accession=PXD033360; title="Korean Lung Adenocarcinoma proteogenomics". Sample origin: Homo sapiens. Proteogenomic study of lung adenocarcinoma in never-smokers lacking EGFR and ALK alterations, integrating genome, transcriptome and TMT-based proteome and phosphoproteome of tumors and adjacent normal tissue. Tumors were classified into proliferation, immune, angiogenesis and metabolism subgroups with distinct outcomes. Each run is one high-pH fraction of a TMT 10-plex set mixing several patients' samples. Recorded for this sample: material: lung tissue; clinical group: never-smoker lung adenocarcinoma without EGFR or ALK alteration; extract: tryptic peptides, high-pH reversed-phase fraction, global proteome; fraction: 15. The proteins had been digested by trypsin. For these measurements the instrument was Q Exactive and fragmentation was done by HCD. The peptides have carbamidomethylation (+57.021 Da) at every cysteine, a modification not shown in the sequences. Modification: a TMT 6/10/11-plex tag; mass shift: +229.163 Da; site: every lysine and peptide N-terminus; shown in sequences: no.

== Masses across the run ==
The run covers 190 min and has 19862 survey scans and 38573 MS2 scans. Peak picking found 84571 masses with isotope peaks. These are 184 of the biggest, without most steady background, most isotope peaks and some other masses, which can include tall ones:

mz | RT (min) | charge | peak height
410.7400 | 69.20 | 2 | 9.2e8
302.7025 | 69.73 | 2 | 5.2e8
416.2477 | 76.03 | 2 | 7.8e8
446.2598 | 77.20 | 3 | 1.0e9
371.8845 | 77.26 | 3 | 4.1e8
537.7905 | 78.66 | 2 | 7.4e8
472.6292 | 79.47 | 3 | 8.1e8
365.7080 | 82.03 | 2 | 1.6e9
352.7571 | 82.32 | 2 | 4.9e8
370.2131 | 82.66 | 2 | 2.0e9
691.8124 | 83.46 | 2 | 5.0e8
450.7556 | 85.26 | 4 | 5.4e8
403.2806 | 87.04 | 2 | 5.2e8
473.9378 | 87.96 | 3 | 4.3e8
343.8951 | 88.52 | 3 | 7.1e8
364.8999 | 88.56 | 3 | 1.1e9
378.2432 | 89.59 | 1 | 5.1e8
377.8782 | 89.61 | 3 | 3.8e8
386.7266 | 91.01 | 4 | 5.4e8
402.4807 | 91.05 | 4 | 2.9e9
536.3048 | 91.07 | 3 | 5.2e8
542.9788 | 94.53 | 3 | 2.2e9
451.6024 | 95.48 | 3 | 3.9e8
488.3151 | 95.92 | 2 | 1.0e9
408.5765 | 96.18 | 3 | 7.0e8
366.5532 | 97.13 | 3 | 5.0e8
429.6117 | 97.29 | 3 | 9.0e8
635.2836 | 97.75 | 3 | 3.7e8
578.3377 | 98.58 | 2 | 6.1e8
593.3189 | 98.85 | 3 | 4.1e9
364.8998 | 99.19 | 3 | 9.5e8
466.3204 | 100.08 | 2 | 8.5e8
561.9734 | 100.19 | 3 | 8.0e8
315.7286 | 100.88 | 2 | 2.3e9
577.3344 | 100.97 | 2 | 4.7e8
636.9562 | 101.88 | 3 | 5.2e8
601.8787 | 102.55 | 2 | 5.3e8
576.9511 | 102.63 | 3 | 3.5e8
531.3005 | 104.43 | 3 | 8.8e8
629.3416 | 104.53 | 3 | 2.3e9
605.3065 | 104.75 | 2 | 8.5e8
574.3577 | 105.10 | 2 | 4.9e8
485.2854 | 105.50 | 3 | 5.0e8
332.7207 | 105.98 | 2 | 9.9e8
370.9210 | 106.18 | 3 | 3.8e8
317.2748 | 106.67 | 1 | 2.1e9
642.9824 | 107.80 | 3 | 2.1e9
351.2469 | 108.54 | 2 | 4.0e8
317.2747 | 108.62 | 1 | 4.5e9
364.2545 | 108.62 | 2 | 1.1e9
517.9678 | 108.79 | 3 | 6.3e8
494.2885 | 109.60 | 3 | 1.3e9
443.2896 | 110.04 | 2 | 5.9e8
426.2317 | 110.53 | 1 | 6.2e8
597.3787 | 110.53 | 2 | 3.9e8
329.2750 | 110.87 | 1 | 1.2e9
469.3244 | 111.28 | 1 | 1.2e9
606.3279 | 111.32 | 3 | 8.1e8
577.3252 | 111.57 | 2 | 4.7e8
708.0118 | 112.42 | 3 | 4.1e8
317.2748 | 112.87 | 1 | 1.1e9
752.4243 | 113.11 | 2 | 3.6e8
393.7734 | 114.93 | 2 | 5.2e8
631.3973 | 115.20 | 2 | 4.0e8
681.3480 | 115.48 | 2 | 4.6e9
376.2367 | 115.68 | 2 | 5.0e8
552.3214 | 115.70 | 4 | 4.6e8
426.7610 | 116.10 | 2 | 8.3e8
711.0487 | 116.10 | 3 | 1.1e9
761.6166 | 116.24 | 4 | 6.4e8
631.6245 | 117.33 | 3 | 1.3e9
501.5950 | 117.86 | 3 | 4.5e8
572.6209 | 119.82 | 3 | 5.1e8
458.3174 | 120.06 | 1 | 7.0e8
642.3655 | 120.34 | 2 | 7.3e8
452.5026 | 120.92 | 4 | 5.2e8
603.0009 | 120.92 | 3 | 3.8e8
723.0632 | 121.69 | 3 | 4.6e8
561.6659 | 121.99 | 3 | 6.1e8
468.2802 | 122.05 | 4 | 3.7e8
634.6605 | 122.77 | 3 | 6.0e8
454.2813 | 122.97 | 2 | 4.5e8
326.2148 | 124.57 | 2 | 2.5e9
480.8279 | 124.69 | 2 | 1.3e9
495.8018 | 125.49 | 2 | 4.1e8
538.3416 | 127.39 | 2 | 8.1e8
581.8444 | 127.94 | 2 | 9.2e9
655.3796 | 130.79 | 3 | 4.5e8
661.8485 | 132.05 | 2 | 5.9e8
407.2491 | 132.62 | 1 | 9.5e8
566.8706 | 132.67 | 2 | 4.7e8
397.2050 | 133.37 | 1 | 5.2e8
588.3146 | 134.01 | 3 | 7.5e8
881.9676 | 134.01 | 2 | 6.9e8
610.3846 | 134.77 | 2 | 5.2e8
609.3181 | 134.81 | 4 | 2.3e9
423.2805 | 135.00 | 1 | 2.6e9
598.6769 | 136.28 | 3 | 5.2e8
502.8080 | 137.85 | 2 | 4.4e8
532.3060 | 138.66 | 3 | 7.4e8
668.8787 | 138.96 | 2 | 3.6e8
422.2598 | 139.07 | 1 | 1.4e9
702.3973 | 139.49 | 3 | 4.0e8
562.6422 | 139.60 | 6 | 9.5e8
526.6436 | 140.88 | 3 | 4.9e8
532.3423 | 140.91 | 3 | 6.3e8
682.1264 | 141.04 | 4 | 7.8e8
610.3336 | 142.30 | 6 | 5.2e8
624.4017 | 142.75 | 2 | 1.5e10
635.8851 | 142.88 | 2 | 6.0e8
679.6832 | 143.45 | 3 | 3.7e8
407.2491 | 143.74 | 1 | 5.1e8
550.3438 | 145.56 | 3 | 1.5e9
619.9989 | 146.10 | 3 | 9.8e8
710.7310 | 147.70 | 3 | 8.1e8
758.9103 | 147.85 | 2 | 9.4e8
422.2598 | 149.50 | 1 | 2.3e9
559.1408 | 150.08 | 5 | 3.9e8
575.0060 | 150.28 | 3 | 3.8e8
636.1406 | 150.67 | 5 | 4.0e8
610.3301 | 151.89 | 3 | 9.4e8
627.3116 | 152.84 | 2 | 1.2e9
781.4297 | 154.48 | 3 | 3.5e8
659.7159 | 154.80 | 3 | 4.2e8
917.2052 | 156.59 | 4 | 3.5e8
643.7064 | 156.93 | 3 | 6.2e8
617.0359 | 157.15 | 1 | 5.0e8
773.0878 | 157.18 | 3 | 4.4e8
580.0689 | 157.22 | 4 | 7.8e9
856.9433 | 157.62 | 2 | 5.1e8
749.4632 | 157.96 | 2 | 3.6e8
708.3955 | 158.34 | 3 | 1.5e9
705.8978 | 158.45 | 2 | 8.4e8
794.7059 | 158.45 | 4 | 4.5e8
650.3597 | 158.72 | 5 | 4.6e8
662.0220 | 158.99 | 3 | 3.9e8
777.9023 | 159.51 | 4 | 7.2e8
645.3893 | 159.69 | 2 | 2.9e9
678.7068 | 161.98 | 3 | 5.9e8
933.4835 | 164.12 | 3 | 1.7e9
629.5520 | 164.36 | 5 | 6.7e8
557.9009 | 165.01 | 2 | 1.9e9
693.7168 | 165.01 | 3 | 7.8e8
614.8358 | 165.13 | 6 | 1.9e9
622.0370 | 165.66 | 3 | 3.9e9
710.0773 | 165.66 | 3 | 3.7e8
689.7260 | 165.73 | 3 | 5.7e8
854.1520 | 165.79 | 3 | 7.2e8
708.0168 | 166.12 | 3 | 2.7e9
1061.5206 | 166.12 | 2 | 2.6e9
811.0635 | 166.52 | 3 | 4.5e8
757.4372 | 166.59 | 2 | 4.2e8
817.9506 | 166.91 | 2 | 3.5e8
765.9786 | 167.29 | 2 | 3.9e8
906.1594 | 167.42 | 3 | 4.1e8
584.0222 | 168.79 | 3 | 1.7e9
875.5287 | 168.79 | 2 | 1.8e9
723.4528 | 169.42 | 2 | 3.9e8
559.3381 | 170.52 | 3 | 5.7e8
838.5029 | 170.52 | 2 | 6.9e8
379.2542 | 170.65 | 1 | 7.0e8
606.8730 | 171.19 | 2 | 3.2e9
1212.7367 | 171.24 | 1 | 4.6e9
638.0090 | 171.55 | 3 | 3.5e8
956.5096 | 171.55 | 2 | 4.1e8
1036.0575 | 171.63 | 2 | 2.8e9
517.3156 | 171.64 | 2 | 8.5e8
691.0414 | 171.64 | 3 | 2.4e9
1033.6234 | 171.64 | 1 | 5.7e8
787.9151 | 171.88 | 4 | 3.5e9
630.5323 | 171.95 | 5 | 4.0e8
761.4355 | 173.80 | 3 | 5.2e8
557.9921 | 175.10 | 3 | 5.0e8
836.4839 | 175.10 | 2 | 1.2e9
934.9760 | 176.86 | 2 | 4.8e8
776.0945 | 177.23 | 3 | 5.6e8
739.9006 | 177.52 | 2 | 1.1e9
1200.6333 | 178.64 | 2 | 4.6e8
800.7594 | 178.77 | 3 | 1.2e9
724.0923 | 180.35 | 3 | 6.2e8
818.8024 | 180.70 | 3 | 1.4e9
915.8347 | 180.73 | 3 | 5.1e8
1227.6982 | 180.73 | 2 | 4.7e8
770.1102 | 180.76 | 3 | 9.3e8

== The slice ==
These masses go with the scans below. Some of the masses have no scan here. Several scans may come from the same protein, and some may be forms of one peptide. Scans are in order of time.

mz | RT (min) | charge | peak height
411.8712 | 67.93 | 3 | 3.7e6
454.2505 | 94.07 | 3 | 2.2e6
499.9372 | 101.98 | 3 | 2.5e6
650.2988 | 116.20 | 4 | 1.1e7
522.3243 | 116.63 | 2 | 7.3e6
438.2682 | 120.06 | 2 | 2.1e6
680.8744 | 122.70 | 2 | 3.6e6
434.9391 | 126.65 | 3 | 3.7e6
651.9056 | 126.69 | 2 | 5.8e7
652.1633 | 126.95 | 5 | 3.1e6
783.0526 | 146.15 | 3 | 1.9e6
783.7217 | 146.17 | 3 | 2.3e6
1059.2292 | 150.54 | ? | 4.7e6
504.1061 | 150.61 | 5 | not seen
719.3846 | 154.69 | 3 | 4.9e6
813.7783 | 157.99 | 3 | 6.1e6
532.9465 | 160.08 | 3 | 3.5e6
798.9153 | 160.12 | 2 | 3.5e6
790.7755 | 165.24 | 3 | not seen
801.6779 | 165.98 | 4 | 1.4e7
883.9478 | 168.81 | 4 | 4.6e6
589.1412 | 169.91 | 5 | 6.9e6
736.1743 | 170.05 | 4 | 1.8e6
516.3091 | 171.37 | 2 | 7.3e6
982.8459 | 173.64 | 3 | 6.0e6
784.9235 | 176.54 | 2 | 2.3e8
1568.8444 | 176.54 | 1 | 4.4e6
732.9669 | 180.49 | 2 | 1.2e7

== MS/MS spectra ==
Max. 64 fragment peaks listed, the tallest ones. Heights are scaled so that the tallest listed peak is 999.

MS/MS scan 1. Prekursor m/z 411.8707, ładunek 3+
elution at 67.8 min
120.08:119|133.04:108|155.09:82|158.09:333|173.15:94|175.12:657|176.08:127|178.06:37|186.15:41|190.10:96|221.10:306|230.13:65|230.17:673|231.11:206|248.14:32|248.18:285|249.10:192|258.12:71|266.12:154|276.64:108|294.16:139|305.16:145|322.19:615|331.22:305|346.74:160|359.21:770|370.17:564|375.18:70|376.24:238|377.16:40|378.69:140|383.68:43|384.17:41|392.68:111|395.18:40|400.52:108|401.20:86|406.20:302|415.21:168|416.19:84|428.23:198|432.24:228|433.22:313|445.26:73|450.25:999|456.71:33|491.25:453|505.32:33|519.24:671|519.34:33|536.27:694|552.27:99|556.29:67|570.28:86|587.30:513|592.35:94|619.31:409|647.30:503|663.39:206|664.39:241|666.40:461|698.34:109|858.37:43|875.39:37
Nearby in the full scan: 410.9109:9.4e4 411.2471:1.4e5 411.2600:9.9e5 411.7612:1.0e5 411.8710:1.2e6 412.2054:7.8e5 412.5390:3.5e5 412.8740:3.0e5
Marked peaks: 450.25 is y(3) | 359.21 is b(1) | 230.17 is tag ion | 519.24 is b(2) | 175.12 is y(1) | 322.19 is y(2) | 587.30 is y(4) | 647.30 is b(3) | 491.25 is a(2) | 619.31 is a(3) | 158.09 is y(1)-NH3 | 433.22 is y(3)-NH3 | 331.22 is a(1) | 406.20 is precursor-NH3^3+ | 432.24 is y(3)-H2O | 266.12 is int(QH) | 305.16 is y(2)-NH3 | 294.16 is y(4)^2+ | 120.08 is immonium F | 392.68 is b(4)^2+ | 698.34 is y(5)-NH3 | 133.04 is immonium C(cam) | 570.28 is y(4)-NH3 | 383.68 is b(4)-H2O^2+ | 858.37 is y(6)-NH3 | 384.17 is b(4)-NH3^2+ | 875.39 is y(6) | 456.71 is b(5)^2+
Candidate: ECQHQFR
Estimated confidence: almost certain
Other possibilities: -

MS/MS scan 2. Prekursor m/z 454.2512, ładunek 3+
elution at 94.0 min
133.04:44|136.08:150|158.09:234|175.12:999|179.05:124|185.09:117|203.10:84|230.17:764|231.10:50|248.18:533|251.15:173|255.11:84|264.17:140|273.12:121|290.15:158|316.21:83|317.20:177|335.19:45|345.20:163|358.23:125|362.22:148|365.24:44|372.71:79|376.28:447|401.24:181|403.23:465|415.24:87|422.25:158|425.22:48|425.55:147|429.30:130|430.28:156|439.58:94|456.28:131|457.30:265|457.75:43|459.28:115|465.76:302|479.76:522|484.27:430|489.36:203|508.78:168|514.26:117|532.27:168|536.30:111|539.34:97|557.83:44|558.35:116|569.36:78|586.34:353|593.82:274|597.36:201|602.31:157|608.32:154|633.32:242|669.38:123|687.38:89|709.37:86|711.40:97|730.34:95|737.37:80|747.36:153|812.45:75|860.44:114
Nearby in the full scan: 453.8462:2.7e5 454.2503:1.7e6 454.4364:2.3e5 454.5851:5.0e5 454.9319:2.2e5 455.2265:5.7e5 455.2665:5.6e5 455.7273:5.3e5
Marked peaks: 175.12 is y(1) | 230.17 is tag ion | 479.76 is b(6)^2+ | 403.23 is y(3) | 484.27 is b(2)-NH3 | 593.82 is b(8)^2+ | 633.32 is y(5) | 158.09 is y(1)-NH3 | 597.36 is b(3)-NH3 | 317.20 is a(1) | 251.15 is b(2)^2+ | 532.27 is y(4) | 508.78 is y(8)^2+ | 345.20 is b(1) | 290.15 is y(2) | 747.36 is y(6) | 273.12 is y(2)-NH3 | 514.26 is y(4)-H2O | 860.44 is y(7) | 536.30 is b(7)^2+ | 711.40 is b(4)-NH3 | 730.34 is y(6)-NH3 | 415.24 is b(5)^2+ | 203.10 is int(TE-CO) | 812.45 is b(5)-NH3 | 231.10 is int(TE)
Candidate: DRLNTELDR
Estimated confidence: almost certain
Other possibilities: -

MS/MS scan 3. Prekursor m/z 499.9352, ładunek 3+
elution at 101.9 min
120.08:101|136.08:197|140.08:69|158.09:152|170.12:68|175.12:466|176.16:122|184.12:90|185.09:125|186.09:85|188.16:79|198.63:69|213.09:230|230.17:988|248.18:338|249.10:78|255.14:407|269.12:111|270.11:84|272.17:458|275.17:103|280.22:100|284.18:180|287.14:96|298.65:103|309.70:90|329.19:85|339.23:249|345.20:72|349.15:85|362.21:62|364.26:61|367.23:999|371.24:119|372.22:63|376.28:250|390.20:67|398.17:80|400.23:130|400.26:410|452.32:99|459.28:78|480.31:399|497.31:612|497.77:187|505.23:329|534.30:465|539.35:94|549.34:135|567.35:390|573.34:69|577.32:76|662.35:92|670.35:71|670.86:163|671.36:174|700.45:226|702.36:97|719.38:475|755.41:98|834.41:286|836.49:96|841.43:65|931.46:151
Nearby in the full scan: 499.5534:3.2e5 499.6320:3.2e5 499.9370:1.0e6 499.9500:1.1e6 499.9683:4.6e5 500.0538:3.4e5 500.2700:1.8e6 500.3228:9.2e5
Marked peaks: 367.23 is b(1) | 230.17 is tag ion | 719.38 is y(6) | 175.12 is y(1) | 534.30 is y(4) | 272.17 is y(2) | 255.14 is y(2)-NH3 | 480.31 is b(2) | 567.35 is b(3) | 834.41 is y(7) | 339.23 is a(1) | 213.09 is int(PD) | 136.08 is immonium Y | 284.18 is b(3)^2+ | 158.09 is y(1)-NH3 | 931.46 is y(8) | 549.34 is b(3)-H2O | 185.09 is int(SP) | 371.24 is y(3) | 275.17 is b(3)-H2O^2+ | 452.32 is a(2) | 702.36 is y(6)-NH3 | 539.35 is a(3) | 184.12 is b(1)^2+ | 186.09 is int(GQ) | 349.15 is int(GQY) | 270.11 is int(PDG) | 398.17 is int(PDGQ)
Candidate: HLSPDGQYVPR
Estimated confidence: highly likely
Other possibilities: -

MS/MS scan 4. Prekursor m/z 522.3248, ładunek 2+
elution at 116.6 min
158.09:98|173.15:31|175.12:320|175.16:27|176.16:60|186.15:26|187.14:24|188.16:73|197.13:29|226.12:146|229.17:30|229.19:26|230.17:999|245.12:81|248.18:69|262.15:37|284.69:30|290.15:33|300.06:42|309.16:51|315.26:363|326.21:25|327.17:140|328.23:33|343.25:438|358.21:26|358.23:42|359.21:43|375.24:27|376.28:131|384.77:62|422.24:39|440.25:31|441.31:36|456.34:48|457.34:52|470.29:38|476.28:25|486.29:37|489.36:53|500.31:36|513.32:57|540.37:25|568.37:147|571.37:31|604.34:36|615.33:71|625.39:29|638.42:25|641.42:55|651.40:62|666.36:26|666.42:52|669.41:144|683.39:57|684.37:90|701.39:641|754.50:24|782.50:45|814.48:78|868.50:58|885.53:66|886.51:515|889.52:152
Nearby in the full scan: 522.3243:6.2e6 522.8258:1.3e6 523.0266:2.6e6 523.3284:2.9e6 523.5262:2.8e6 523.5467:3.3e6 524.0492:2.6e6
Marked peaks: 230.17 is tag ion | 701.39 is y(6) | 343.25 is b(1) | 315.26 is a(1) | 175.12 is y(1) | 568.37 is b(3) | 226.12 is int(PQ) | 669.41 is b(4) | 327.17 is int(PQT) | 158.09 is y(1)-NH3 | 684.37 is y(6)-NH3 | 245.12 is y(2)-NH3 | 651.40 is b(4)-H2O | 683.39 is y(6)-H2O | 513.32 is precursor-H2O^2+ | 641.42 is a(4) | 309.16 is int(PQT-H2O) | 782.50 is b(5) | 262.15 is y(2) | 604.34 is y(5) | 440.25 is int(PQTL) | 375.24 is y(3) | 358.21 is y(3)-NH3 | 476.28 is y(4) | 540.37 is a(3) | 754.50 is a(5)
Candidate: LPQTLSR
Estimated confidence: almost certain
Other possibilities: -

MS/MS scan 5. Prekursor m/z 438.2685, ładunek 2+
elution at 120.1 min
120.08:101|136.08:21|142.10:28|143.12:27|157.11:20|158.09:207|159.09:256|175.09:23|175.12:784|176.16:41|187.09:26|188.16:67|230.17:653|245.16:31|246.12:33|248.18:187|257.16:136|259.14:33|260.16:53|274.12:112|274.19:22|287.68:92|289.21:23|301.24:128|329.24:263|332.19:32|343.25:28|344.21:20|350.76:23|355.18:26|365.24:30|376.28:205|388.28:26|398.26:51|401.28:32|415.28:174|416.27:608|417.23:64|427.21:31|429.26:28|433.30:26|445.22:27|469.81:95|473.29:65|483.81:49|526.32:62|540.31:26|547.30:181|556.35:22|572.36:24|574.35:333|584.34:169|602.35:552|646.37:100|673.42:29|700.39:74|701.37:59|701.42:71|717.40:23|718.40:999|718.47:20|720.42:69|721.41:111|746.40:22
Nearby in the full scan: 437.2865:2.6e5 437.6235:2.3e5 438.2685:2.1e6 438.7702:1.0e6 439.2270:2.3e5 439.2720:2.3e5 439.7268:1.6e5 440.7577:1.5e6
Marked peaks: no ion series assigned
Candidate: no confident match

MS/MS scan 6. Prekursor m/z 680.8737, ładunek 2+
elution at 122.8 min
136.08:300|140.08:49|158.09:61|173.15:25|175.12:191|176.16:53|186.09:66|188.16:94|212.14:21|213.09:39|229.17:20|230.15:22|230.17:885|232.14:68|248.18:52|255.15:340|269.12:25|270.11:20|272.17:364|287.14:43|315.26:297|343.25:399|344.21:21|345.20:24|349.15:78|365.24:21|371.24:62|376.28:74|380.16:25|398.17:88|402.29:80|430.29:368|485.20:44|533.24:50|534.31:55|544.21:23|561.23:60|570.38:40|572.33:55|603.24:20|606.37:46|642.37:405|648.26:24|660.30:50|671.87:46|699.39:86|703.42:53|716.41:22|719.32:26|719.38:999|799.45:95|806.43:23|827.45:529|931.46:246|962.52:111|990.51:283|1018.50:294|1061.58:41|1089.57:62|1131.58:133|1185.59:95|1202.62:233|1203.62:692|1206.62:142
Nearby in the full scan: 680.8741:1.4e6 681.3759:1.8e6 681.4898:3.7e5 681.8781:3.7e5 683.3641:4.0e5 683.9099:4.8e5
Relative to scan 3, this peptide measures about 137.05 Da lighter. The peaks in common include scan 3's y(1), y(2), y(3), y(4), y(6) and y(8). Moved by the same mass: scan 3's b(2) to 343.25 (b(1) here), b(3) to 430.29 (b(2) here).
Marked peaks: 719.38 is y(6) | 230.17 is tag ion | 827.45 is b(6) | 642.37 is b(4) | 343.25 is b(1) | 430.29 is b(2) | 272.17 is y(2) | 255.15 is y(2)-NH3 | 136.08 is immonium Y | 315.26 is a(1) | 1018.50 is y(9) | 990.51 is b(7) | 931.46 is y(8) | 175.12 is y(1) | 962.52 is a(7) | 799.45 is a(6) | 398.17 is int(PDGQ) | 699.39 is b(5) | 402.29 is a(2) | 349.15 is int(GQY) | 186.09 is int(GQ) | 371.24 is y(3) | 1089.57 is b(8) | 158.09 is y(1)-NH3 | 561.23 is int(PDGQY) | 534.31 is y(4) | 660.30 is int(PDGQYV) | 671.87 is precursor-H2O^2+ | 1061.58 is a(8) | 213.09 is int(PD) | 270.11 is int(PDG)
Candidate: LSPDGQYVPR
Estimated confidence: almost certain
Other possibilities: -

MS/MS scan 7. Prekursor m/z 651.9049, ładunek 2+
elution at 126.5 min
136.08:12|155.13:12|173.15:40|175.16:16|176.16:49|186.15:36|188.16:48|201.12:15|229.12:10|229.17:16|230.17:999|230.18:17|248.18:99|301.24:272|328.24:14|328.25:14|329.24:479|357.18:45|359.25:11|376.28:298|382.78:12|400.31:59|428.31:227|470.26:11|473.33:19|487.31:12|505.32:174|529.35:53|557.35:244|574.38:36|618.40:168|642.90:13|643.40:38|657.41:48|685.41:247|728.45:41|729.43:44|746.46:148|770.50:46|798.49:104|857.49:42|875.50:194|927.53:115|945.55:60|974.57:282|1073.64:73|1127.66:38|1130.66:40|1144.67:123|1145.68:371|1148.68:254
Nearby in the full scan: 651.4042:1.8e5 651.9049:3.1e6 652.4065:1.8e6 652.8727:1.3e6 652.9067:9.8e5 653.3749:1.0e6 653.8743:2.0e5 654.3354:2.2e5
Marked peaks: 230.17 is tag ion | 329.24 is b(1) | 376.28 is y(1) | 974.57 is y(6) | 301.24 is a(1) | 685.41 is b(4) | 557.35 is b(3) | 428.31 is b(2) | 875.50 is y(5) | 505.32 is y(2) | 618.40 is y(3) | 746.46 is y(4) | 927.53 is b(6) | 798.49 is b(5) | 400.31 is a(2) | 529.35 is a(3) | 657.41 is a(4) | 770.50 is a(5) | 357.18 is int(VEQ) | 729.43 is y(4)-NH3 | 857.49 is y(5)-H2O | 728.45 is y(4)-H2O | 643.40 is precursor-NH3^2+ | 201.12 is int(VE-CO) | 642.90 is precursor-H2O^2+ | 487.31 is y(2)-H2O | 470.26 is int(VEQL) | 359.25 is y(1)-NH3 | 229.12 is int(VE)
Candidate: VVEQLEK
Estimated confidence: almost certain
Other possibilities: -

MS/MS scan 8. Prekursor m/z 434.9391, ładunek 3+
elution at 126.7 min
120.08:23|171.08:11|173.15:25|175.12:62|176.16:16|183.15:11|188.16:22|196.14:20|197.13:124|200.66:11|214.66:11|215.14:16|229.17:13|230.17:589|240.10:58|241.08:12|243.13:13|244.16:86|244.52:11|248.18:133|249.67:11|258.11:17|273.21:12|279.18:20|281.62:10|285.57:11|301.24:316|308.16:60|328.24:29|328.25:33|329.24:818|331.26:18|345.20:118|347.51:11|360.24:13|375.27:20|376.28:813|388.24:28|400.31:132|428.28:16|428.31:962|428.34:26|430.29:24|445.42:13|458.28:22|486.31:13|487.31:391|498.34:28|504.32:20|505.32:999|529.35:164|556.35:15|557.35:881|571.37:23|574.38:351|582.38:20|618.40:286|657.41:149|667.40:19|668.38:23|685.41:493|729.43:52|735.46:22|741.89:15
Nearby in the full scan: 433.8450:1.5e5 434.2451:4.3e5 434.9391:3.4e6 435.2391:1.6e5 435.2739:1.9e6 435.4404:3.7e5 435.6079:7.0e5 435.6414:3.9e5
The same neutral mass as scan 7, at another charge and at about the same time. The peaks in common include scan 7's b(1), b(2), b(3), b(4), y(1), y(2) and y(3).
Marked peaks: 505.32 is y(2) | 428.31 is b(2) | 557.35 is b(3) | 329.24 is b(1) | 376.28 is y(1) | 230.17 is tag ion | 685.41 is b(4) | 487.31 is y(2)-H2O | 301.24 is a(1) | 618.40 is y(3) | 529.35 is a(3) | 657.41 is a(4) | 400.31 is a(2) | 244.16 is y(2)-H2O^2+ | 240.10 is int(EQ-H2O) | 729.43 is y(4)-NH3 | 668.38 is b(4)-NH3 | 667.40 is b(4)-H2O | 258.11 is int(EQ) | 215.14 is int(LE-CO) | 243.13 is int(LE)
Candidate: VVEQLEK
Estimated confidence: almost certain
Other possibilities: -

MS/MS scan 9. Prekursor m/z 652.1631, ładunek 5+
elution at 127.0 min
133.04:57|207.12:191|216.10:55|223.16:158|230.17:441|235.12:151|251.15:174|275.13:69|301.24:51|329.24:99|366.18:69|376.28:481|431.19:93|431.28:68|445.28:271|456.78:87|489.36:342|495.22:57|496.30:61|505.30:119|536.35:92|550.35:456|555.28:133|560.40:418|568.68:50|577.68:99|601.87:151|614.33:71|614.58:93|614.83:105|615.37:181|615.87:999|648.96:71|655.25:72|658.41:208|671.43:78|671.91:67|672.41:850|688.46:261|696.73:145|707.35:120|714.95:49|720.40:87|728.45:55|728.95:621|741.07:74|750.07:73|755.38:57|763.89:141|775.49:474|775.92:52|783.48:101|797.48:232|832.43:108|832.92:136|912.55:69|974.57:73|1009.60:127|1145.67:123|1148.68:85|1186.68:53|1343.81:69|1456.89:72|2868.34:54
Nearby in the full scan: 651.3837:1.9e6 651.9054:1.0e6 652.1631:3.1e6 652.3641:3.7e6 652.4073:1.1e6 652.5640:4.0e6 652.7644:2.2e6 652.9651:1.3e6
Marked peaks: 615.87 is b(7)^2+ | 672.41 is b(8)^2+ | 728.95 is b(9)^2+ | 376.28 is y(1) | 775.49 is y(5) | 550.35 is b(6)^2+ | 230.17 is tag ion | 560.40 is y(3) | 489.36 is y(2) | 445.28 is b(4)^2+ | 688.46 is y(4) | 797.48 is b(10)^2+ | 207.12 is int(PH-CO) | 615.37 is b(12)^3+ | 251.15 is int(IH) | 223.16 is int(IH-CO) | 235.12 is int(PH) | 696.73 is b(14)^3+ | 763.89 is y(11)^2+ | 832.92 is y(12)^2+ iso1 | 555.28 is y(12)^3+ | 1009.60 is y(7) | 707.35 is y(10)^2+ | 505.30 is y(7)^2+ | 832.43 is y(12)^2+ | 577.68 is b(11)^3+ | 456.78 is y(6)^2+ | 671.43 is y(4)-NH3 | 750.07 is b(15)^3+ | 1456.89 is b(9) | 912.55 is y(6) | 275.13 is int(HH) | 1343.81 is b(8) | 366.18 is int(HLD) | 496.30 is y(7)-H2O^2+ | 755.38 is y(11)-NH3^2+ | 133.04 is immonium C(cam) | 495.22 is int(HLDE) | 216.10 is int(SQ)
Candidate: TSNKPLMIIHHLDECPHSQALK
Estimated confidence: almost certain
Other possibilities: -

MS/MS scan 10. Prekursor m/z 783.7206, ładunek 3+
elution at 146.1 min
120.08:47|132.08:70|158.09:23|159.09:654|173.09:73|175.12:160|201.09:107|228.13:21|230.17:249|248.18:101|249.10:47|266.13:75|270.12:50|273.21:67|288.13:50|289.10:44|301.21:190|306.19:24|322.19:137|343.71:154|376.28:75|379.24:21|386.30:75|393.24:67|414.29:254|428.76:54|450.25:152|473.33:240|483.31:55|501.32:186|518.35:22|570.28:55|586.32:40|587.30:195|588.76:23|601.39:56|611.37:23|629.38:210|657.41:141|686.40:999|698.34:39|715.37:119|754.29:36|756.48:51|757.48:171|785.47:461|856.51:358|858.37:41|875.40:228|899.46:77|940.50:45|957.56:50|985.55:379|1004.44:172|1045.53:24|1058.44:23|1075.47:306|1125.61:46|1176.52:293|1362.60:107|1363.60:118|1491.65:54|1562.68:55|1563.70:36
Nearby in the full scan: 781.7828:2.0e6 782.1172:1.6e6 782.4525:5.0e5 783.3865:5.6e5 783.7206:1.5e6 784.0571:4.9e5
Marked peaks: 686.40 is b(5) | 159.09 is immonium W | 785.47 is b(6) | 985.55 is b(8) | 856.51 is b(7) | 1075.47 is y(8) | 1176.52 is y(9) | 414.29 is b(2) | 230.17 is tag ion | 473.33 is a(3) | 875.40 is y(6) | 629.38 is b(4) | 587.30 is y(4) | 301.21 is b(1) | 501.32 is b(3) | 1004.44 is y(7) | 757.48 is a(6) | 175.12 is y(1) | 450.25 is y(3) | 322.19 is y(2) | 715.37 is y(5) | 1363.60 is y(10) iso1 | 1362.60 is y(10) | 201.09 is int(AE) | 266.13 is int(QH) | 386.30 is a(2) | 173.09 is int(TA) | 273.21 is a(1) | 601.39 is a(4) | 483.31 is b(3)-H2O | 570.28 is y(4)-NH3 | 1562.68 is y(12) | 1491.65 is y(11) | 270.12 is int(WT-H2O) | 957.56 is a(8) | 288.13 is int(WT) | 120.08 is immonium F | 289.10 is int(CQ) | 858.37 is y(6)-NH3 | 698.34 is y(5)-NH3 | 1058.44 is y(8)-NH3 | 611.37 is b(4)-H2O | 158.09 is y(1)-NH3 | 588.76 is y(9)^2+ | 228.13 is int(GVA)
Candidate: AISQGVAEWTAECQHQFR isolated at M+2
Estimated confidence: almost certain
Other possibilities: -

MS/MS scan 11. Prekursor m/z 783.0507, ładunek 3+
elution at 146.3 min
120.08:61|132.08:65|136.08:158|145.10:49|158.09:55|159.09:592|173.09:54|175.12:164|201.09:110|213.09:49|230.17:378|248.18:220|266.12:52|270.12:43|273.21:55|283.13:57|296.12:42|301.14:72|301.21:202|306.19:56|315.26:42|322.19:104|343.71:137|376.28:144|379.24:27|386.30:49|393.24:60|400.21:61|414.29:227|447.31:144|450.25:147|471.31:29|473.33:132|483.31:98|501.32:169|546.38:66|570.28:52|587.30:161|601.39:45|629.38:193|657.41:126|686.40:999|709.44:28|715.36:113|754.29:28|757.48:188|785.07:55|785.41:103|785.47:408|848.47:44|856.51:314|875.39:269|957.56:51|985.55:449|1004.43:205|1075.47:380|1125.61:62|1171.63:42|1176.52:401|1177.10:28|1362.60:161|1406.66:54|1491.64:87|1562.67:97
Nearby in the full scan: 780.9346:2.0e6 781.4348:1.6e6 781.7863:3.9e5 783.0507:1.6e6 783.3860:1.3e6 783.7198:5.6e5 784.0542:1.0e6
Against scan 1, this peptide measures about 1113.54 Da heavier. Shared peaks include that scan's y(1), y(2), y(3), y(4) and y(6).
Marked peaks: 686.40 is b(5) | 159.09 is immonium W | 985.55 is b(8) | 785.47 is b(6) | 1176.52 is y(9) | 1075.47 is y(8) | 230.17 is tag ion | 856.51 is b(7) | 875.39 is y(6) | 414.29 is b(2) | 1004.43 is y(7) | 301.21 is b(1) | 629.38 is b(4) | 757.48 is a(6) | 501.32 is b(3) | 175.12 is y(1) | 1362.60 is y(10) | 587.30 is y(4) | 450.25 is y(3) | 473.33 is a(3) | 715.36 is y(5) | 201.09 is int(AE) | 322.19 is y(2) | 483.31 is b(3)-H2O | 1562.67 is y(12) | 1491.64 is y(11) | 120.08 is immonium F | 273.21 is a(1) | 158.09 is y(1)-NH3 | 173.09 is int(TA) | 570.28 is y(4)-NH3 | 266.12 is int(QH) | 957.56 is a(8) | 386.30 is a(2) | 145.10 is int(TA-CO) | 601.39 is a(4) | 1171.63 is b(9)
Candidate: AISQGVAEWTAECQHQFR
Estimated confidence: almost certain
Other possibilities: -

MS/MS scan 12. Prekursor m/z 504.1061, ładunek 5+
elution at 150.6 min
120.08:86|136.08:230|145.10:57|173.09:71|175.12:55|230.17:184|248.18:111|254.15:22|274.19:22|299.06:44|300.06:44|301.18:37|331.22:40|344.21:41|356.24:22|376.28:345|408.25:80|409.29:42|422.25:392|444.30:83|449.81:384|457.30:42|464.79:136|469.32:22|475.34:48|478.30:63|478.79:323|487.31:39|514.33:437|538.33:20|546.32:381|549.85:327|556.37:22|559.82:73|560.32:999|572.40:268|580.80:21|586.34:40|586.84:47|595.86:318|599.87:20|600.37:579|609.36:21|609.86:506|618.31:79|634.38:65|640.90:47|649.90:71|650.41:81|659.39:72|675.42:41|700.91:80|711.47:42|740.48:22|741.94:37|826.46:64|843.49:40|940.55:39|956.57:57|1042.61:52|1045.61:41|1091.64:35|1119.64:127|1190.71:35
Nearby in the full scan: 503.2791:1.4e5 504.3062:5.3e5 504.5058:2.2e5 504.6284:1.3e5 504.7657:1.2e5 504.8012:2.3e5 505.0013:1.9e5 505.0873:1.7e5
Marked peaks: 560.32 is b(7)^2+ | 600.37 is y(9)^2+ | 609.86 is b(8)^2+ | 514.33 is y(7)^2+ | 422.25 is b(5)^2+ | 449.81 is y(6)^2+ | 376.28 is y(1) | 549.85 is y(8)^2+ | 478.79 is b(6)^2+ | 572.40 is y(3) | 136.08 is immonium Y | 230.17 is tag ion | 1119.64 is b(7) | 650.41 is y(10)^2+ iso1 | 700.91 is b(10)-H2O^2+ | 659.39 is b(9)^2+ | 173.09 is int(TA) | 649.90 is y(10)^2+ | 826.46 is b(5)-NH3 | 145.10 is int(TA-CO) | 956.57 is b(6) | 475.34 is y(2) | 640.90 is y(10)-H2O^2+ | 711.47 is y(4)-NH3 | 344.21 is b(1) | 843.49 is b(5) | 301.18 is b(3)^2+ | 1091.64 is a(7) | 356.24 is y(4)-NH3^2+
Candidate: NTRLEIYVVTAEGLRPVK
Estimated confidence: almost certain
Other possibilities: -

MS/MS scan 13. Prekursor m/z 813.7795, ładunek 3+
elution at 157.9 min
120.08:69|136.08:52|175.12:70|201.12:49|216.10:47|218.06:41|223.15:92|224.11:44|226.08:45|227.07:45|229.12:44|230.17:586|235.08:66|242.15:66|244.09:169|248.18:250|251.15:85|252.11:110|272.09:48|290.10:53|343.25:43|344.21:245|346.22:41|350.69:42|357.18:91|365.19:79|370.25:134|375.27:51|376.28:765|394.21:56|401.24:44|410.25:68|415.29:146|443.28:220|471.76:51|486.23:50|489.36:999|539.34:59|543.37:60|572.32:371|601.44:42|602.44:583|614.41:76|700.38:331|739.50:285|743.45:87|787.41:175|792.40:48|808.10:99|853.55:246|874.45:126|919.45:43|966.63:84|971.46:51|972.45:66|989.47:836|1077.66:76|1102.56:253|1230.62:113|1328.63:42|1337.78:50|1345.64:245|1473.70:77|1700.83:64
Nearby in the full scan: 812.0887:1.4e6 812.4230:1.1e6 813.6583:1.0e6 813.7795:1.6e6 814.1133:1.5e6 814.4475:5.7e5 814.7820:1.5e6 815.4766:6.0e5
Marked peaks: 489.36 is y(2) | 989.47 is b(7) | 376.28 is y(1) | 230.17 is tag ion | 602.44 is y(3) | 572.32 is b(3) | 700.38 is b(4) | 739.50 is y(4) | 1102.56 is b(8) | 853.55 is y(5) | 344.21 is b(1) | 1345.64 is b(10) | 443.28 is b(2) | 787.41 is b(5) | 244.09 is int(QD) | 415.29 is a(2) | 370.25 is y(4)^2+ | 874.45 is b(6) | 1230.62 is b(9) | 252.11 is int(NH) | 808.10 is precursor-NH3^3+ | 223.15 is int(HL-CO) | 357.18 is int(VEQ) | 251.15 is int(HL) | 966.63 is y(6) | 365.19 is int(LNH) | 1473.70 is b(11) | 1077.66 is y(7)-NH3 | 242.15 is int(LQ) | 972.45 is b(7)-NH3 | 1700.83 is b(13) | 539.34 is y(7)-NH3^2+ | 290.10 is int(SSD) | 971.46 is b(7)-H2O | 1337.78 is y(9) | 201.12 is int(VE-CO) | 272.09 is int(SSD-H2O) | 216.10 is int(QS) | 229.12 is int(VE) | 224.11 is int(NH-CO) | 919.45 is b(14)^2+ | 1328.63 is b(10)-NH3
Candidate: NVEQSSDLQDQLNHLLK
Estimated confidence: almost certain
Other possibilities: -

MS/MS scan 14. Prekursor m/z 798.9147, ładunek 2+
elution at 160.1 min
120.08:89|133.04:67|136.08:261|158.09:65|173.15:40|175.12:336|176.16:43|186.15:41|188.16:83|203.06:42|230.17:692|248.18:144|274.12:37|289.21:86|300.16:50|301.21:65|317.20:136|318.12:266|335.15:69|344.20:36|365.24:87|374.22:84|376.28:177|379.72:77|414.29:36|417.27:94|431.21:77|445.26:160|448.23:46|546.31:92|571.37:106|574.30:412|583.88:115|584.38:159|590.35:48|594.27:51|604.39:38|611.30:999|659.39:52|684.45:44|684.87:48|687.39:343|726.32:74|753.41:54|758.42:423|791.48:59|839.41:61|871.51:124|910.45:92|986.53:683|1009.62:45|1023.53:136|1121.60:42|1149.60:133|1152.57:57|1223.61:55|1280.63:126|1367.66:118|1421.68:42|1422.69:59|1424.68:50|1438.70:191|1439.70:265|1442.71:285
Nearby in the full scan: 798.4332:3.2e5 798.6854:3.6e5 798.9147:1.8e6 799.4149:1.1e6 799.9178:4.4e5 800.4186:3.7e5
Marked peaks: 611.30 is y(4) | 230.17 is tag ion | 986.53 is b(8) | 758.42 is b(6) | 574.30 is b(4) | 687.39 is b(5) | 175.12 is y(1) | 318.12 is y(2)-NH3 | 136.08 is immonium Y | 445.26 is b(3) | 1023.53 is y(8) | 317.20 is b(1) | 1149.60 is b(9) | 1280.63 is y(11) | 871.51 is b(7) | 417.27 is a(3) | 546.31 is a(4) | 910.45 is y(7) | 289.21 is a(1) | 374.22 is b(2) | 431.21 is y(3)-NH3 | 726.32 is y(5) | 335.15 is y(2) | 133.04 is immonium C(cam) | 158.09 is y(1)-NH3 | 839.41 is y(6) | 1152.57 is y(9) | 1223.61 is y(10) | 659.39 is a(5) | 594.27 is y(4)-NH3 | 300.16 is int(ALD) | 448.23 is y(3) | 1121.60 is a(9) | 274.12 is int(LC)
Candidate: SGAELALDYLCR
Estimated confidence: almost certain
Other possibilities: -

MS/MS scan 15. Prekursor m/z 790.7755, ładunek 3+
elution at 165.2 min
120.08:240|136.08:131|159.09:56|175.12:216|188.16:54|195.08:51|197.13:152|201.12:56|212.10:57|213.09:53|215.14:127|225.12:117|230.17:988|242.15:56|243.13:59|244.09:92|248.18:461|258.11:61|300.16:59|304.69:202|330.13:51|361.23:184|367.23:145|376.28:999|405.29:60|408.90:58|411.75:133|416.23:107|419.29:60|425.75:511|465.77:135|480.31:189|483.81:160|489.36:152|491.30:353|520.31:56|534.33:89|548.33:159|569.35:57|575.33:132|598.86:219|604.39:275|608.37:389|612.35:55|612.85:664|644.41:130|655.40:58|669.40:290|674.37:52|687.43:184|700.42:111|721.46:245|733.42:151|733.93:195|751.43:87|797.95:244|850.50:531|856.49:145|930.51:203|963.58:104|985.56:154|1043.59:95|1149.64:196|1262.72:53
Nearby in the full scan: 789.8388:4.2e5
Marked peaks: 376.28 is y(1) | 230.17 is tag ion | 850.50 is b(5) | 425.75 is b(5)^2+ | 608.37 is b(3) | 491.30 is y(2) | 604.39 is y(3) | 721.46 is b(4) | 930.51 is y(6)-CH4SO | 304.69 is b(3)^2+ | 1149.64 is b(8) | 480.31 is b(2) | 687.43 is y(4)-CH4SO | 361.23 is b(4)^2+ | 367.23 is b(1) | 575.33 is b(8)^2+ | 963.58 is b(6) | 1043.59 is y(7)-CH4SO | 751.43 is y(4) | 300.16 is int(IEG) | 1262.72 is b(9)
Candidate: HLQIEIEGLIDQM[Oxidation]IDK isolated at M+1
Estimated confidence: almost certain
Other possibilities: -

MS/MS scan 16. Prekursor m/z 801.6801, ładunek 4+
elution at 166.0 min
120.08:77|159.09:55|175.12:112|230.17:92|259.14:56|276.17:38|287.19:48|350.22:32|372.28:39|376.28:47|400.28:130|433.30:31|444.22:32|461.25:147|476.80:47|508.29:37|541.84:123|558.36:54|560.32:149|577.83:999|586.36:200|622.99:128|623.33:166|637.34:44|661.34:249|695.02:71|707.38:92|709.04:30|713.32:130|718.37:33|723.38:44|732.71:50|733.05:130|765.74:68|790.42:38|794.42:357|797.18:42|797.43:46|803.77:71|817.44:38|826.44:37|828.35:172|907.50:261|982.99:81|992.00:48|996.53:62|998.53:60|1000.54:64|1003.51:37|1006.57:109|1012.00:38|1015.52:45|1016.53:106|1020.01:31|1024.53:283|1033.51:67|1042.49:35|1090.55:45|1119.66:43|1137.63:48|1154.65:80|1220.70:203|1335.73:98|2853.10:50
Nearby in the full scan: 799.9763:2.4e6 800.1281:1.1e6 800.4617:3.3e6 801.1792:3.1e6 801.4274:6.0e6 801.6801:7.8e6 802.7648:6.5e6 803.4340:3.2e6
Marked peaks: 577.83 is b(8)^2+ | 794.42 is y(7) | 1024.53 is y(18)^2+ | 907.50 is y(8) | 661.34 is b(15)^3+ | 1220.70 is y(11) | 586.36 is b(3) | 623.33 is b(14)^3+ iso1 | 560.32 is y(5) | 461.25 is y(4) | 733.05 is b(17)^3+ iso1 | 713.32 is int(PNRETD) | 400.28 is b(2) | 622.99 is b(14)^3+ | 175.12 is y(1) | 1006.57 is y(9) | 1335.73 is y(12) | 707.38 is y(6) | 230.17 is tag ion | 982.99 is b(15)-NH3^2+ | 1154.65 is b(8) | 120.08 is immonium F | 695.02 is b(16)^3+ | 765.74 is b(18)^3+ | 1033.51 is b(16)-NH3^2+ | 259.14 is y(2)-NH3 | 159.09 is immonium W | 558.36 is a(3) | 732.71 is b(17)^3+ | 287.19 is b(1) | 1137.63 is b(8)-NH3 | 476.80 is b(6)^2+ | 1015.52 is y(18)-H2O^2+ | 1119.66 is y(10) | 372.28 is a(2) | 276.17 is y(2) | 817.44 is b(12)-NH3^2+ | 444.22 is y(4)-NH3
Candidate: GLWPLRSDPNRETDDTLVLSFVGQTR isolated at M+2
Estimated confidence: almost certain
Other possibilities: -

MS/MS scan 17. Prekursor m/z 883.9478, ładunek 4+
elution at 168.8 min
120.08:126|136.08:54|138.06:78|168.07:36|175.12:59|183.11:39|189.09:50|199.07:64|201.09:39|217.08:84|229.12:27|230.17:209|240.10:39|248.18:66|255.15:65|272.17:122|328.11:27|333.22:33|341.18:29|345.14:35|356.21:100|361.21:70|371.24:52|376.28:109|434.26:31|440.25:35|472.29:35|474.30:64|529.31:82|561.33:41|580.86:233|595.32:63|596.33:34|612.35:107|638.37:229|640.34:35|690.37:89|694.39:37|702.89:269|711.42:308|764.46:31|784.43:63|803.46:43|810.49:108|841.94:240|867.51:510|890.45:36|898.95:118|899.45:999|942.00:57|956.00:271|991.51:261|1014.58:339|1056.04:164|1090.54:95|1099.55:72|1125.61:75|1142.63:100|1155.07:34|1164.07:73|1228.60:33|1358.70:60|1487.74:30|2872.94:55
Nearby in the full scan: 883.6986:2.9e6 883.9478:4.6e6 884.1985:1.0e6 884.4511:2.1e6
Marked peaks: 899.45 is b(11)^2+ | 867.51 is y(9)-CH4SO | 1014.58 is y(10)-CH4SO | 711.42 is y(7)-CH4SO | 956.00 is b(12)^2+ | 702.89 is b(8)^2+ | 991.51 is b(13)^2+ | 841.94 is b(10)^2+ | 580.86 is b(6)^2+ | 638.37 is b(7)^2+ | 230.17 is tag ion | 1056.04 is b(14)^2+ | 120.08 is immonium F | 272.17 is y(2) | 810.49 is y(8)-CH4SO | 612.35 is y(6)-CH4SO | 1142.63 is y(11)-CH4SO | 1090.54 is b(15)-H2O^2+ | 690.37 is b(4) | 217.08 is int(SE) | 529.31 is y(5) | 1164.07 is b(16)^2+ | 1099.55 is b(15)^2+ | 361.21 is b(1) | 255.15 is y(2)-NH3 | 474.30 is b(2) | 199.07 is int(SE-H2O) | 784.43 is b(9)^2+ | 175.12 is y(1) | 136.08 is immonium Y | 371.24 is y(3) | 189.09 is int(SE-CO) | 803.46 is b(5) | 561.33 is b(3) | 201.09 is int(AE) | 890.45 is b(11)-H2O^2+ | 472.29 is y(4) | 345.14 is int(SEQ) | 1155.07 is b(16)-H2O^2+ | 333.22 is a(1) | 1487.74 is y(14)-CH4SO | 229.12 is int(DL)
Candidate: MLSELKDEYDDLAESEQFGVVM[Oxidation]GTVPR
Estimated confidence: almost certain
Other possibilities: -

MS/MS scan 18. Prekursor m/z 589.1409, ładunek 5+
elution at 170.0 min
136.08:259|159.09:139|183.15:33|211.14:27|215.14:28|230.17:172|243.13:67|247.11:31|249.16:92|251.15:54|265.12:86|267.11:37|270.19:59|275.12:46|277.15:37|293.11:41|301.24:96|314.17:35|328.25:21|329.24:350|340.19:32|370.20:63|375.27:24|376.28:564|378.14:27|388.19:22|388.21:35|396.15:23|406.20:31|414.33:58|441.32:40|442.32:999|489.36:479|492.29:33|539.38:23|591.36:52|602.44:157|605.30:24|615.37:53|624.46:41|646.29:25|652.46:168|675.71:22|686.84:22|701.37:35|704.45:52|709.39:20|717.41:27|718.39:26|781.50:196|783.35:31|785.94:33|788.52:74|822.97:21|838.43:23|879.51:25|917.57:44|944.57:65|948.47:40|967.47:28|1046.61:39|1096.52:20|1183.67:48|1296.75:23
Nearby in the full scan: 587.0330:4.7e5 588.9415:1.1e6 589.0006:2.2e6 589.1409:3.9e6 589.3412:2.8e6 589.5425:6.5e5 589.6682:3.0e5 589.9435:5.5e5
Marked peaks: 442.32 is b(2) | 376.28 is y(1) | 489.36 is y(2) | 329.24 is b(1) | 136.08 is immonium Y | 781.50 is b(5) | 230.17 is tag ion | 652.46 is b(4) | 602.44 is y(3) | 159.09 is immonium W | 301.24 is a(1) | 249.16 is int(YL-CO) | 265.12 is int(EY-CO) | 788.52 is y(4) | 243.13 is int(LE) | 944.57 is b(6) | 414.33 is a(2) | 251.15 is int(IH) | 1183.67 is y(7) | 275.12 is int(HH) | 917.57 is y(5) | 293.11 is int(EY) | 624.46 is a(4) | 1046.61 is y(6) | 277.15 is int(YL) | 267.11 is int(HE) | 314.17 is int(LEA) | 388.21 is int(IHH) | 785.94 is y(10)^2+ | 183.15 is int(IP-CO) | 340.19 is int(PLE) | 406.20 is int(LEY) | 215.14 is int(LE-CO) | 717.41 is y(9)^2+ | 211.14 is int(IP) | 378.14 is int(HEE-H2O) | 718.39 is b(16)^3+ | 879.51 is b(13)^2+ | 1296.75 is y(8) | 396.15 is int(HEE) | 539.38 is b(3) | 388.19 is int(LEY-H2O) | 822.97 is b(12)^2+
Candidate: VIPLEYLEAIHHLHEEWLIK isolated at M+1
Estimated confidence: almost certain
Other possibilities: -

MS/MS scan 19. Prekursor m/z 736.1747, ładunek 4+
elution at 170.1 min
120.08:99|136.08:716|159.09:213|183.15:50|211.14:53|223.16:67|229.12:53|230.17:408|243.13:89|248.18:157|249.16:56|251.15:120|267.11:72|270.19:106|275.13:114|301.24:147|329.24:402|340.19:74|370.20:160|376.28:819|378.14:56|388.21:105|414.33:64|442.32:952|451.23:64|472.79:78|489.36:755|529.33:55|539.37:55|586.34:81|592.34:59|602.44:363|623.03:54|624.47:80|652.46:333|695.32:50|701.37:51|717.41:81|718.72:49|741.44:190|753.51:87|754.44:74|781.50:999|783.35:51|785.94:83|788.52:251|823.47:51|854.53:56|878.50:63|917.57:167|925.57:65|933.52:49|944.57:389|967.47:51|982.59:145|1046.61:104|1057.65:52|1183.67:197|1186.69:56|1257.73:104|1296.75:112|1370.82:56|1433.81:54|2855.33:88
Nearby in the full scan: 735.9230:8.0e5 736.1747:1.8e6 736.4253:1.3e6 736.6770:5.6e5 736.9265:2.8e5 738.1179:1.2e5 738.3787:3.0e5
Marked peaks: 781.50 is b(5) | 442.32 is b(2) | 376.28 is y(1) | 489.36 is y(2) | 136.08 is immonium Y | 230.17 is tag ion | 329.24 is b(1) | 944.57 is b(6) | 602.44 is y(3) | 652.46 is b(4) | 788.52 is y(4) | 159.09 is immonium W | 1183.67 is y(7) | 917.57 is y(5) | 301.24 is a(1) | 251.15 is int(IH) | 275.13 is int(HH) | 1296.75 is y(8) | 388.21 is int(IHH) | 1046.61 is y(6) | 1257.73 is b(9) | 243.13 is int(LE) | 753.51 is a(5) | 785.94 is y(10)^2+ | 717.41 is y(9)^2+ | 624.47 is a(4) | 340.19 is int(PLE) | 754.44 is b(11)^2+ | 267.11 is int(HE) | 223.16 is int(IH-CO) | 451.23 is int(EAIH) | 414.33 is a(2) | 592.34 is y(7)^2+ | 1186.69 is b(8) | 1370.82 is b(10) | 539.37 is b(3) | 1433.81 is y(9) | 211.14 is int(IP) | 1057.65 is b(7) | 183.15 is int(IP-CO) | 933.52 is y(13)-H2O^2+
Candidate: VIPLEYLEAIHHLHEEWLIK isolated at M+1
Estimated confidence: almost certain
Other possibilities: -

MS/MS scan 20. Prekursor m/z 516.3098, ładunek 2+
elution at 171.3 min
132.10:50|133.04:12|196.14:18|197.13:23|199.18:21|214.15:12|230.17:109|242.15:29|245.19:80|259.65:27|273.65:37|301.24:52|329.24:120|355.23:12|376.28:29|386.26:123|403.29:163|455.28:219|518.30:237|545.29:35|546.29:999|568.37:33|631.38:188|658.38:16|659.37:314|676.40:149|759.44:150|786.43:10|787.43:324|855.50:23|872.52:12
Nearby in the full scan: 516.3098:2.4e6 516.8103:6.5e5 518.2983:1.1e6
Marked peaks: 546.29 is b(3) | 787.43 is b(5) | 659.37 is b(4) | 518.30 is a(3) | 631.38 is a(4) | 759.44 is a(5) | 386.26 is b(2) | 329.24 is b(1) | 230.17 is tag ion | 245.19 is y(2) | 301.24 is a(1) | 132.10 is y(1) | 242.15 is int(LQ) | 133.04 is immonium C(cam) | 355.23 is y(3)-H2O | 214.15 is int(LQ-CO)
Candidate: VGCLQLI
Estimated confidence: almost certain
Other possibilities: -

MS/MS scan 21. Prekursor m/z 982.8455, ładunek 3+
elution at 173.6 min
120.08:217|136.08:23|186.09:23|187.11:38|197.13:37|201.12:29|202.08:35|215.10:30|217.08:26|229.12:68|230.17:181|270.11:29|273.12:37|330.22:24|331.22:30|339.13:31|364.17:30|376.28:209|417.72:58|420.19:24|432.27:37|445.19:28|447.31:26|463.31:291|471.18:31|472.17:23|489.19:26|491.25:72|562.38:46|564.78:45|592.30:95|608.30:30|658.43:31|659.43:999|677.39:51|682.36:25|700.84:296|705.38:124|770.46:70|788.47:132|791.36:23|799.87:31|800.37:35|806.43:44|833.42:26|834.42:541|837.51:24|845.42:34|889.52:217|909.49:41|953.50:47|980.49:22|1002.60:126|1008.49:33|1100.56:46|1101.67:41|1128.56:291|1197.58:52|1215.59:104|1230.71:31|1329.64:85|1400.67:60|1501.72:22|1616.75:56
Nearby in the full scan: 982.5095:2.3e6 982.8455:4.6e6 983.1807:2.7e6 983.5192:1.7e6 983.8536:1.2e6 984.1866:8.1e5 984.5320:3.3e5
Marked peaks: 659.43 is y(4) | 834.42 is b(5) | 1128.56 is b(7) | 463.31 is y(2) | 889.52 is y(6) | 120.08 is immonium F | 376.28 is y(1) | 230.17 is tag ion | 788.47 is y(5) | 1002.60 is y(7) | 705.38 is b(4) | 1215.59 is b(8) | 592.30 is b(3) | 1329.64 is b(9) | 770.46 is y(5)-H2O | 229.12 is int(VE) | 1400.67 is b(10) | 1616.75 is b(12) | 1197.58 is b(8)-H2O | 677.39 is a(4) | 1100.56 is a(7) | 562.38 is y(3) | 806.43 is a(5) | 1101.67 is y(8) | 909.49 is y(15)^2+ | 187.11 is int(VS) | 197.13 is int(PV) | 432.27 is b(2) | 273.12 is int(SNA) | 202.08 is int(SN) | 1230.71 is y(9) | 331.22 is b(1) | 215.10 is int(DV) | 201.12 is int(VE-CO) | 445.19 is int(TDVE) | 217.08 is int(TD) | 420.19 is int(FSNA) | 330.22 is y(4)^2+ | 186.09 is int(NA) | 1501.72 is b(11)
Candidate: TTCLEFFSNATDVEVLTEPVSK isolated at M+1
Estimated confidence: almost certain
Other possibilities: -

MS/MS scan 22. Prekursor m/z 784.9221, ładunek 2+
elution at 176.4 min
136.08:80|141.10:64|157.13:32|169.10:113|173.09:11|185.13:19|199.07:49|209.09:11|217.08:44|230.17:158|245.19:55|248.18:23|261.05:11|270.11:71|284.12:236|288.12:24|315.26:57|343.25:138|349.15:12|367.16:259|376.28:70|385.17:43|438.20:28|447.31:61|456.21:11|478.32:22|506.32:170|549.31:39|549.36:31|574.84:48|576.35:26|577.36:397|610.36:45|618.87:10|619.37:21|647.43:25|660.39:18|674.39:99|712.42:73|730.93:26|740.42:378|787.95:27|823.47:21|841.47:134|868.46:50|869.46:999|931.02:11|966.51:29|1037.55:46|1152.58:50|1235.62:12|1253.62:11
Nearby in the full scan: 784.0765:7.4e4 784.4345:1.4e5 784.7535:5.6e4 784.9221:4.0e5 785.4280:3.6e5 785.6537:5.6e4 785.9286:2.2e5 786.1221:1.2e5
Marked peaks: 869.46 is b(5) | 577.36 is b(3) | 740.42 is b(4) | 284.12 is int(PAD) | 506.32 is b(2) | 230.17 is tag ion | 343.25 is b(1) | 841.47 is a(5) | 169.10 is int(PA) | 136.08 is immonium Y | 712.42 is a(4) | 270.11 is int(ADT-H2O) | 141.10 is int(PA-CO) | 315.26 is a(1) | 245.19 is y(2) | 1152.58 is b(8) | 199.07 is int(DT-H2O) | 1037.55 is b(7) | 217.08 is int(DT) | 385.17 is int(PADT) | 157.13 is int(AL-CO) | 549.36 is a(3) | 966.51 is b(6) | 288.12 is int(ADT) | 478.32 is a(2) | 185.13 is int(AL) | 1235.62 is b(9)-H2O | 1253.62 is b(9) | 173.09 is int(TA) | 456.21 is int(PADTA)
Candidate: LYAYEPADTALL
Estimated confidence: almost certain
Other possibilities: -

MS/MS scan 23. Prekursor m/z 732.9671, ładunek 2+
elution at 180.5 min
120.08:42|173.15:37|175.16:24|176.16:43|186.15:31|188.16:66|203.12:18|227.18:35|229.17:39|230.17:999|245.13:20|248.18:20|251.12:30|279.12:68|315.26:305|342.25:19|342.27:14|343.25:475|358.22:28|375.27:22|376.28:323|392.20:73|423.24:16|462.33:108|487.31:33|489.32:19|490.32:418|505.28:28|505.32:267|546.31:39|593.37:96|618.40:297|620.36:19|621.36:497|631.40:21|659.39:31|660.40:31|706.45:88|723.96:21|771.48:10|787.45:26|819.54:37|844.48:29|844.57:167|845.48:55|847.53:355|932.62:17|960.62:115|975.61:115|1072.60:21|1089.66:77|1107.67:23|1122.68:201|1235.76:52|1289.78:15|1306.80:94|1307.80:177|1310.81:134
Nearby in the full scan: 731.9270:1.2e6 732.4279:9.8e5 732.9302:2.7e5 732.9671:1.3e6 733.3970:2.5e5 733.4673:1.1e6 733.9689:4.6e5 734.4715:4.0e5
Marked peaks: 230.17 is tag ion | 621.36 is b(3) | 343.25 is b(1) | 490.32 is b(2) | 847.53 is b(5) | 376.28 is y(1) | 315.26 is a(1) | 618.40 is y(3) | 505.32 is y(2) | 1122.68 is y(7) | 844.57 is y(5) | 960.62 is b(6) | 975.61 is y(6) | 462.33 is a(2) | 593.37 is a(3) | 1089.66 is b(7) | 392.20 is int(FML) | 279.12 is int(FM) | 120.08 is immonium F | 819.54 is a(5) | 227.18 is int(LL) | 487.31 is y(2)-H2O | 251.12 is int(FM-CO) | 358.22 is int(MLL) | 505.28 is int(FMLL) | 723.96 is precursor-H2O^2+ | 245.13 is int(ML) | 932.62 is a(6)
Candidate: LFMLLLEK
Estimated confidence: almost certain
Other possibilities: -

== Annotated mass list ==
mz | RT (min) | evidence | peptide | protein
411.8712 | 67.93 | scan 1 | ECQHQFR | WNT2 (or a close relative)
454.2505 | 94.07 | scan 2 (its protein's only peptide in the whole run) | DRLNTELDR | AHR (rests on one peptide)
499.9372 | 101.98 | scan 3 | HLSPDGQYVPR | AGR2
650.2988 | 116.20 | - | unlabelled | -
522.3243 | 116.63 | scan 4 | LPQTLSR | AGR2
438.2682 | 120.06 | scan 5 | unlabelled | -
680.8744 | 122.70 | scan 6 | LSPDGQYVPR | AGR2 (or a close relative)
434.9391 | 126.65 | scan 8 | VVEQLEK | DPP3
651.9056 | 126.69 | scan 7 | VVEQLEK | DPP3
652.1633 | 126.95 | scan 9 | TSNKPLMIIHHLDECPHSQALK | AGR2
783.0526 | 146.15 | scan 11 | AISQGVAEWTAECQHQFR | WNT2
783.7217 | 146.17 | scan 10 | AISQGVAEWTAECQHQFR isolated at M+2 | WNT2
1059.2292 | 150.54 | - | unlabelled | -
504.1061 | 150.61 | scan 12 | NTRLEIYVVTAEGLRPVK | DDB1
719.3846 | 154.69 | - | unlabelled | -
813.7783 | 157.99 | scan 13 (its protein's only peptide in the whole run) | NVEQSSDLQDQLNHLLK | BORCS7 (rests on one peptide)
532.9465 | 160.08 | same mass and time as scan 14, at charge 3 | SGAELALDYLCR | CHLSN
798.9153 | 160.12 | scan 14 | SGAELALDYLCR | CHLSN
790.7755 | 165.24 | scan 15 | HLQIEIEGLIDQM[Oxidation]IDK isolated at M+1 | DIAPH1
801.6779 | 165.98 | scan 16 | GLWPLRSDPNRETDDTLVLSFVGQTR isolated at M+2 | DDB1
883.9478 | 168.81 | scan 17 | MLSELKDEYDDLAESEQFGVVM[Oxidation]GTVPR | DIAPH1
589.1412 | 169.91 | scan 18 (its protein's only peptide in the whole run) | VIPLEYLEAIHHLHEEWLIK isolated at M+1 | TK2 (rests on one peptide)
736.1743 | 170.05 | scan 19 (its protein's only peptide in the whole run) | VIPLEYLEAIHHLHEEWLIK isolated at M+1 | TK2 (rests on one peptide)
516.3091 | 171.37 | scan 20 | VGCLQLI | DIAPH1
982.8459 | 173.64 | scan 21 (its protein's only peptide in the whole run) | TTCLEFFSNATDVEVLTEPVSK isolated at M+1 | TK2 (rests on one peptide)
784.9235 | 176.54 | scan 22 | LYAYEPADTALL | AGR2
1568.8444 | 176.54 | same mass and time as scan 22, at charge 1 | LYAYEPADTALL | AGR2
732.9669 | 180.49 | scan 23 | LFMLLLEK | DDB1

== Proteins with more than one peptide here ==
- Scans 1, 10 and 11: 2 peptides of Protein Wnt-2 (WNT2, P09544). These scans cover residues 64-81 of its 360 residues. 1 of the peptides could also come from a close relative.
- Scans 3, 4, 6, 9 and 22: 5 peptides of Anterior gradient protein 2 homolog (AGR2, O95994). These scans cover residues 40-46, 67-88, 117-127 and 149-160 of its 175 residues. 1 of the peptides could also come from a close relative.
- Scans 12, 16 and 23: 3 peptides of DNA damage-binding protein 1 (DDB1, Q16531). These scans cover residues 36-53, 280-287 and 409-434 of its 1140 residues.
- Scans 15, 17 and 20: 3 peptides of Protein diaphanous homolog 1 (DIAPH1, O60610). These scans cover residues 312-318, 456-471 and 906-932 of its 1272 residues.
- Scans 18, 19 and 21: 2 peptides of Thymidine kinase 2, mitochondrial (TK2, O00142). These scans cover residues 64-85 and 203-222 of its 265 residues.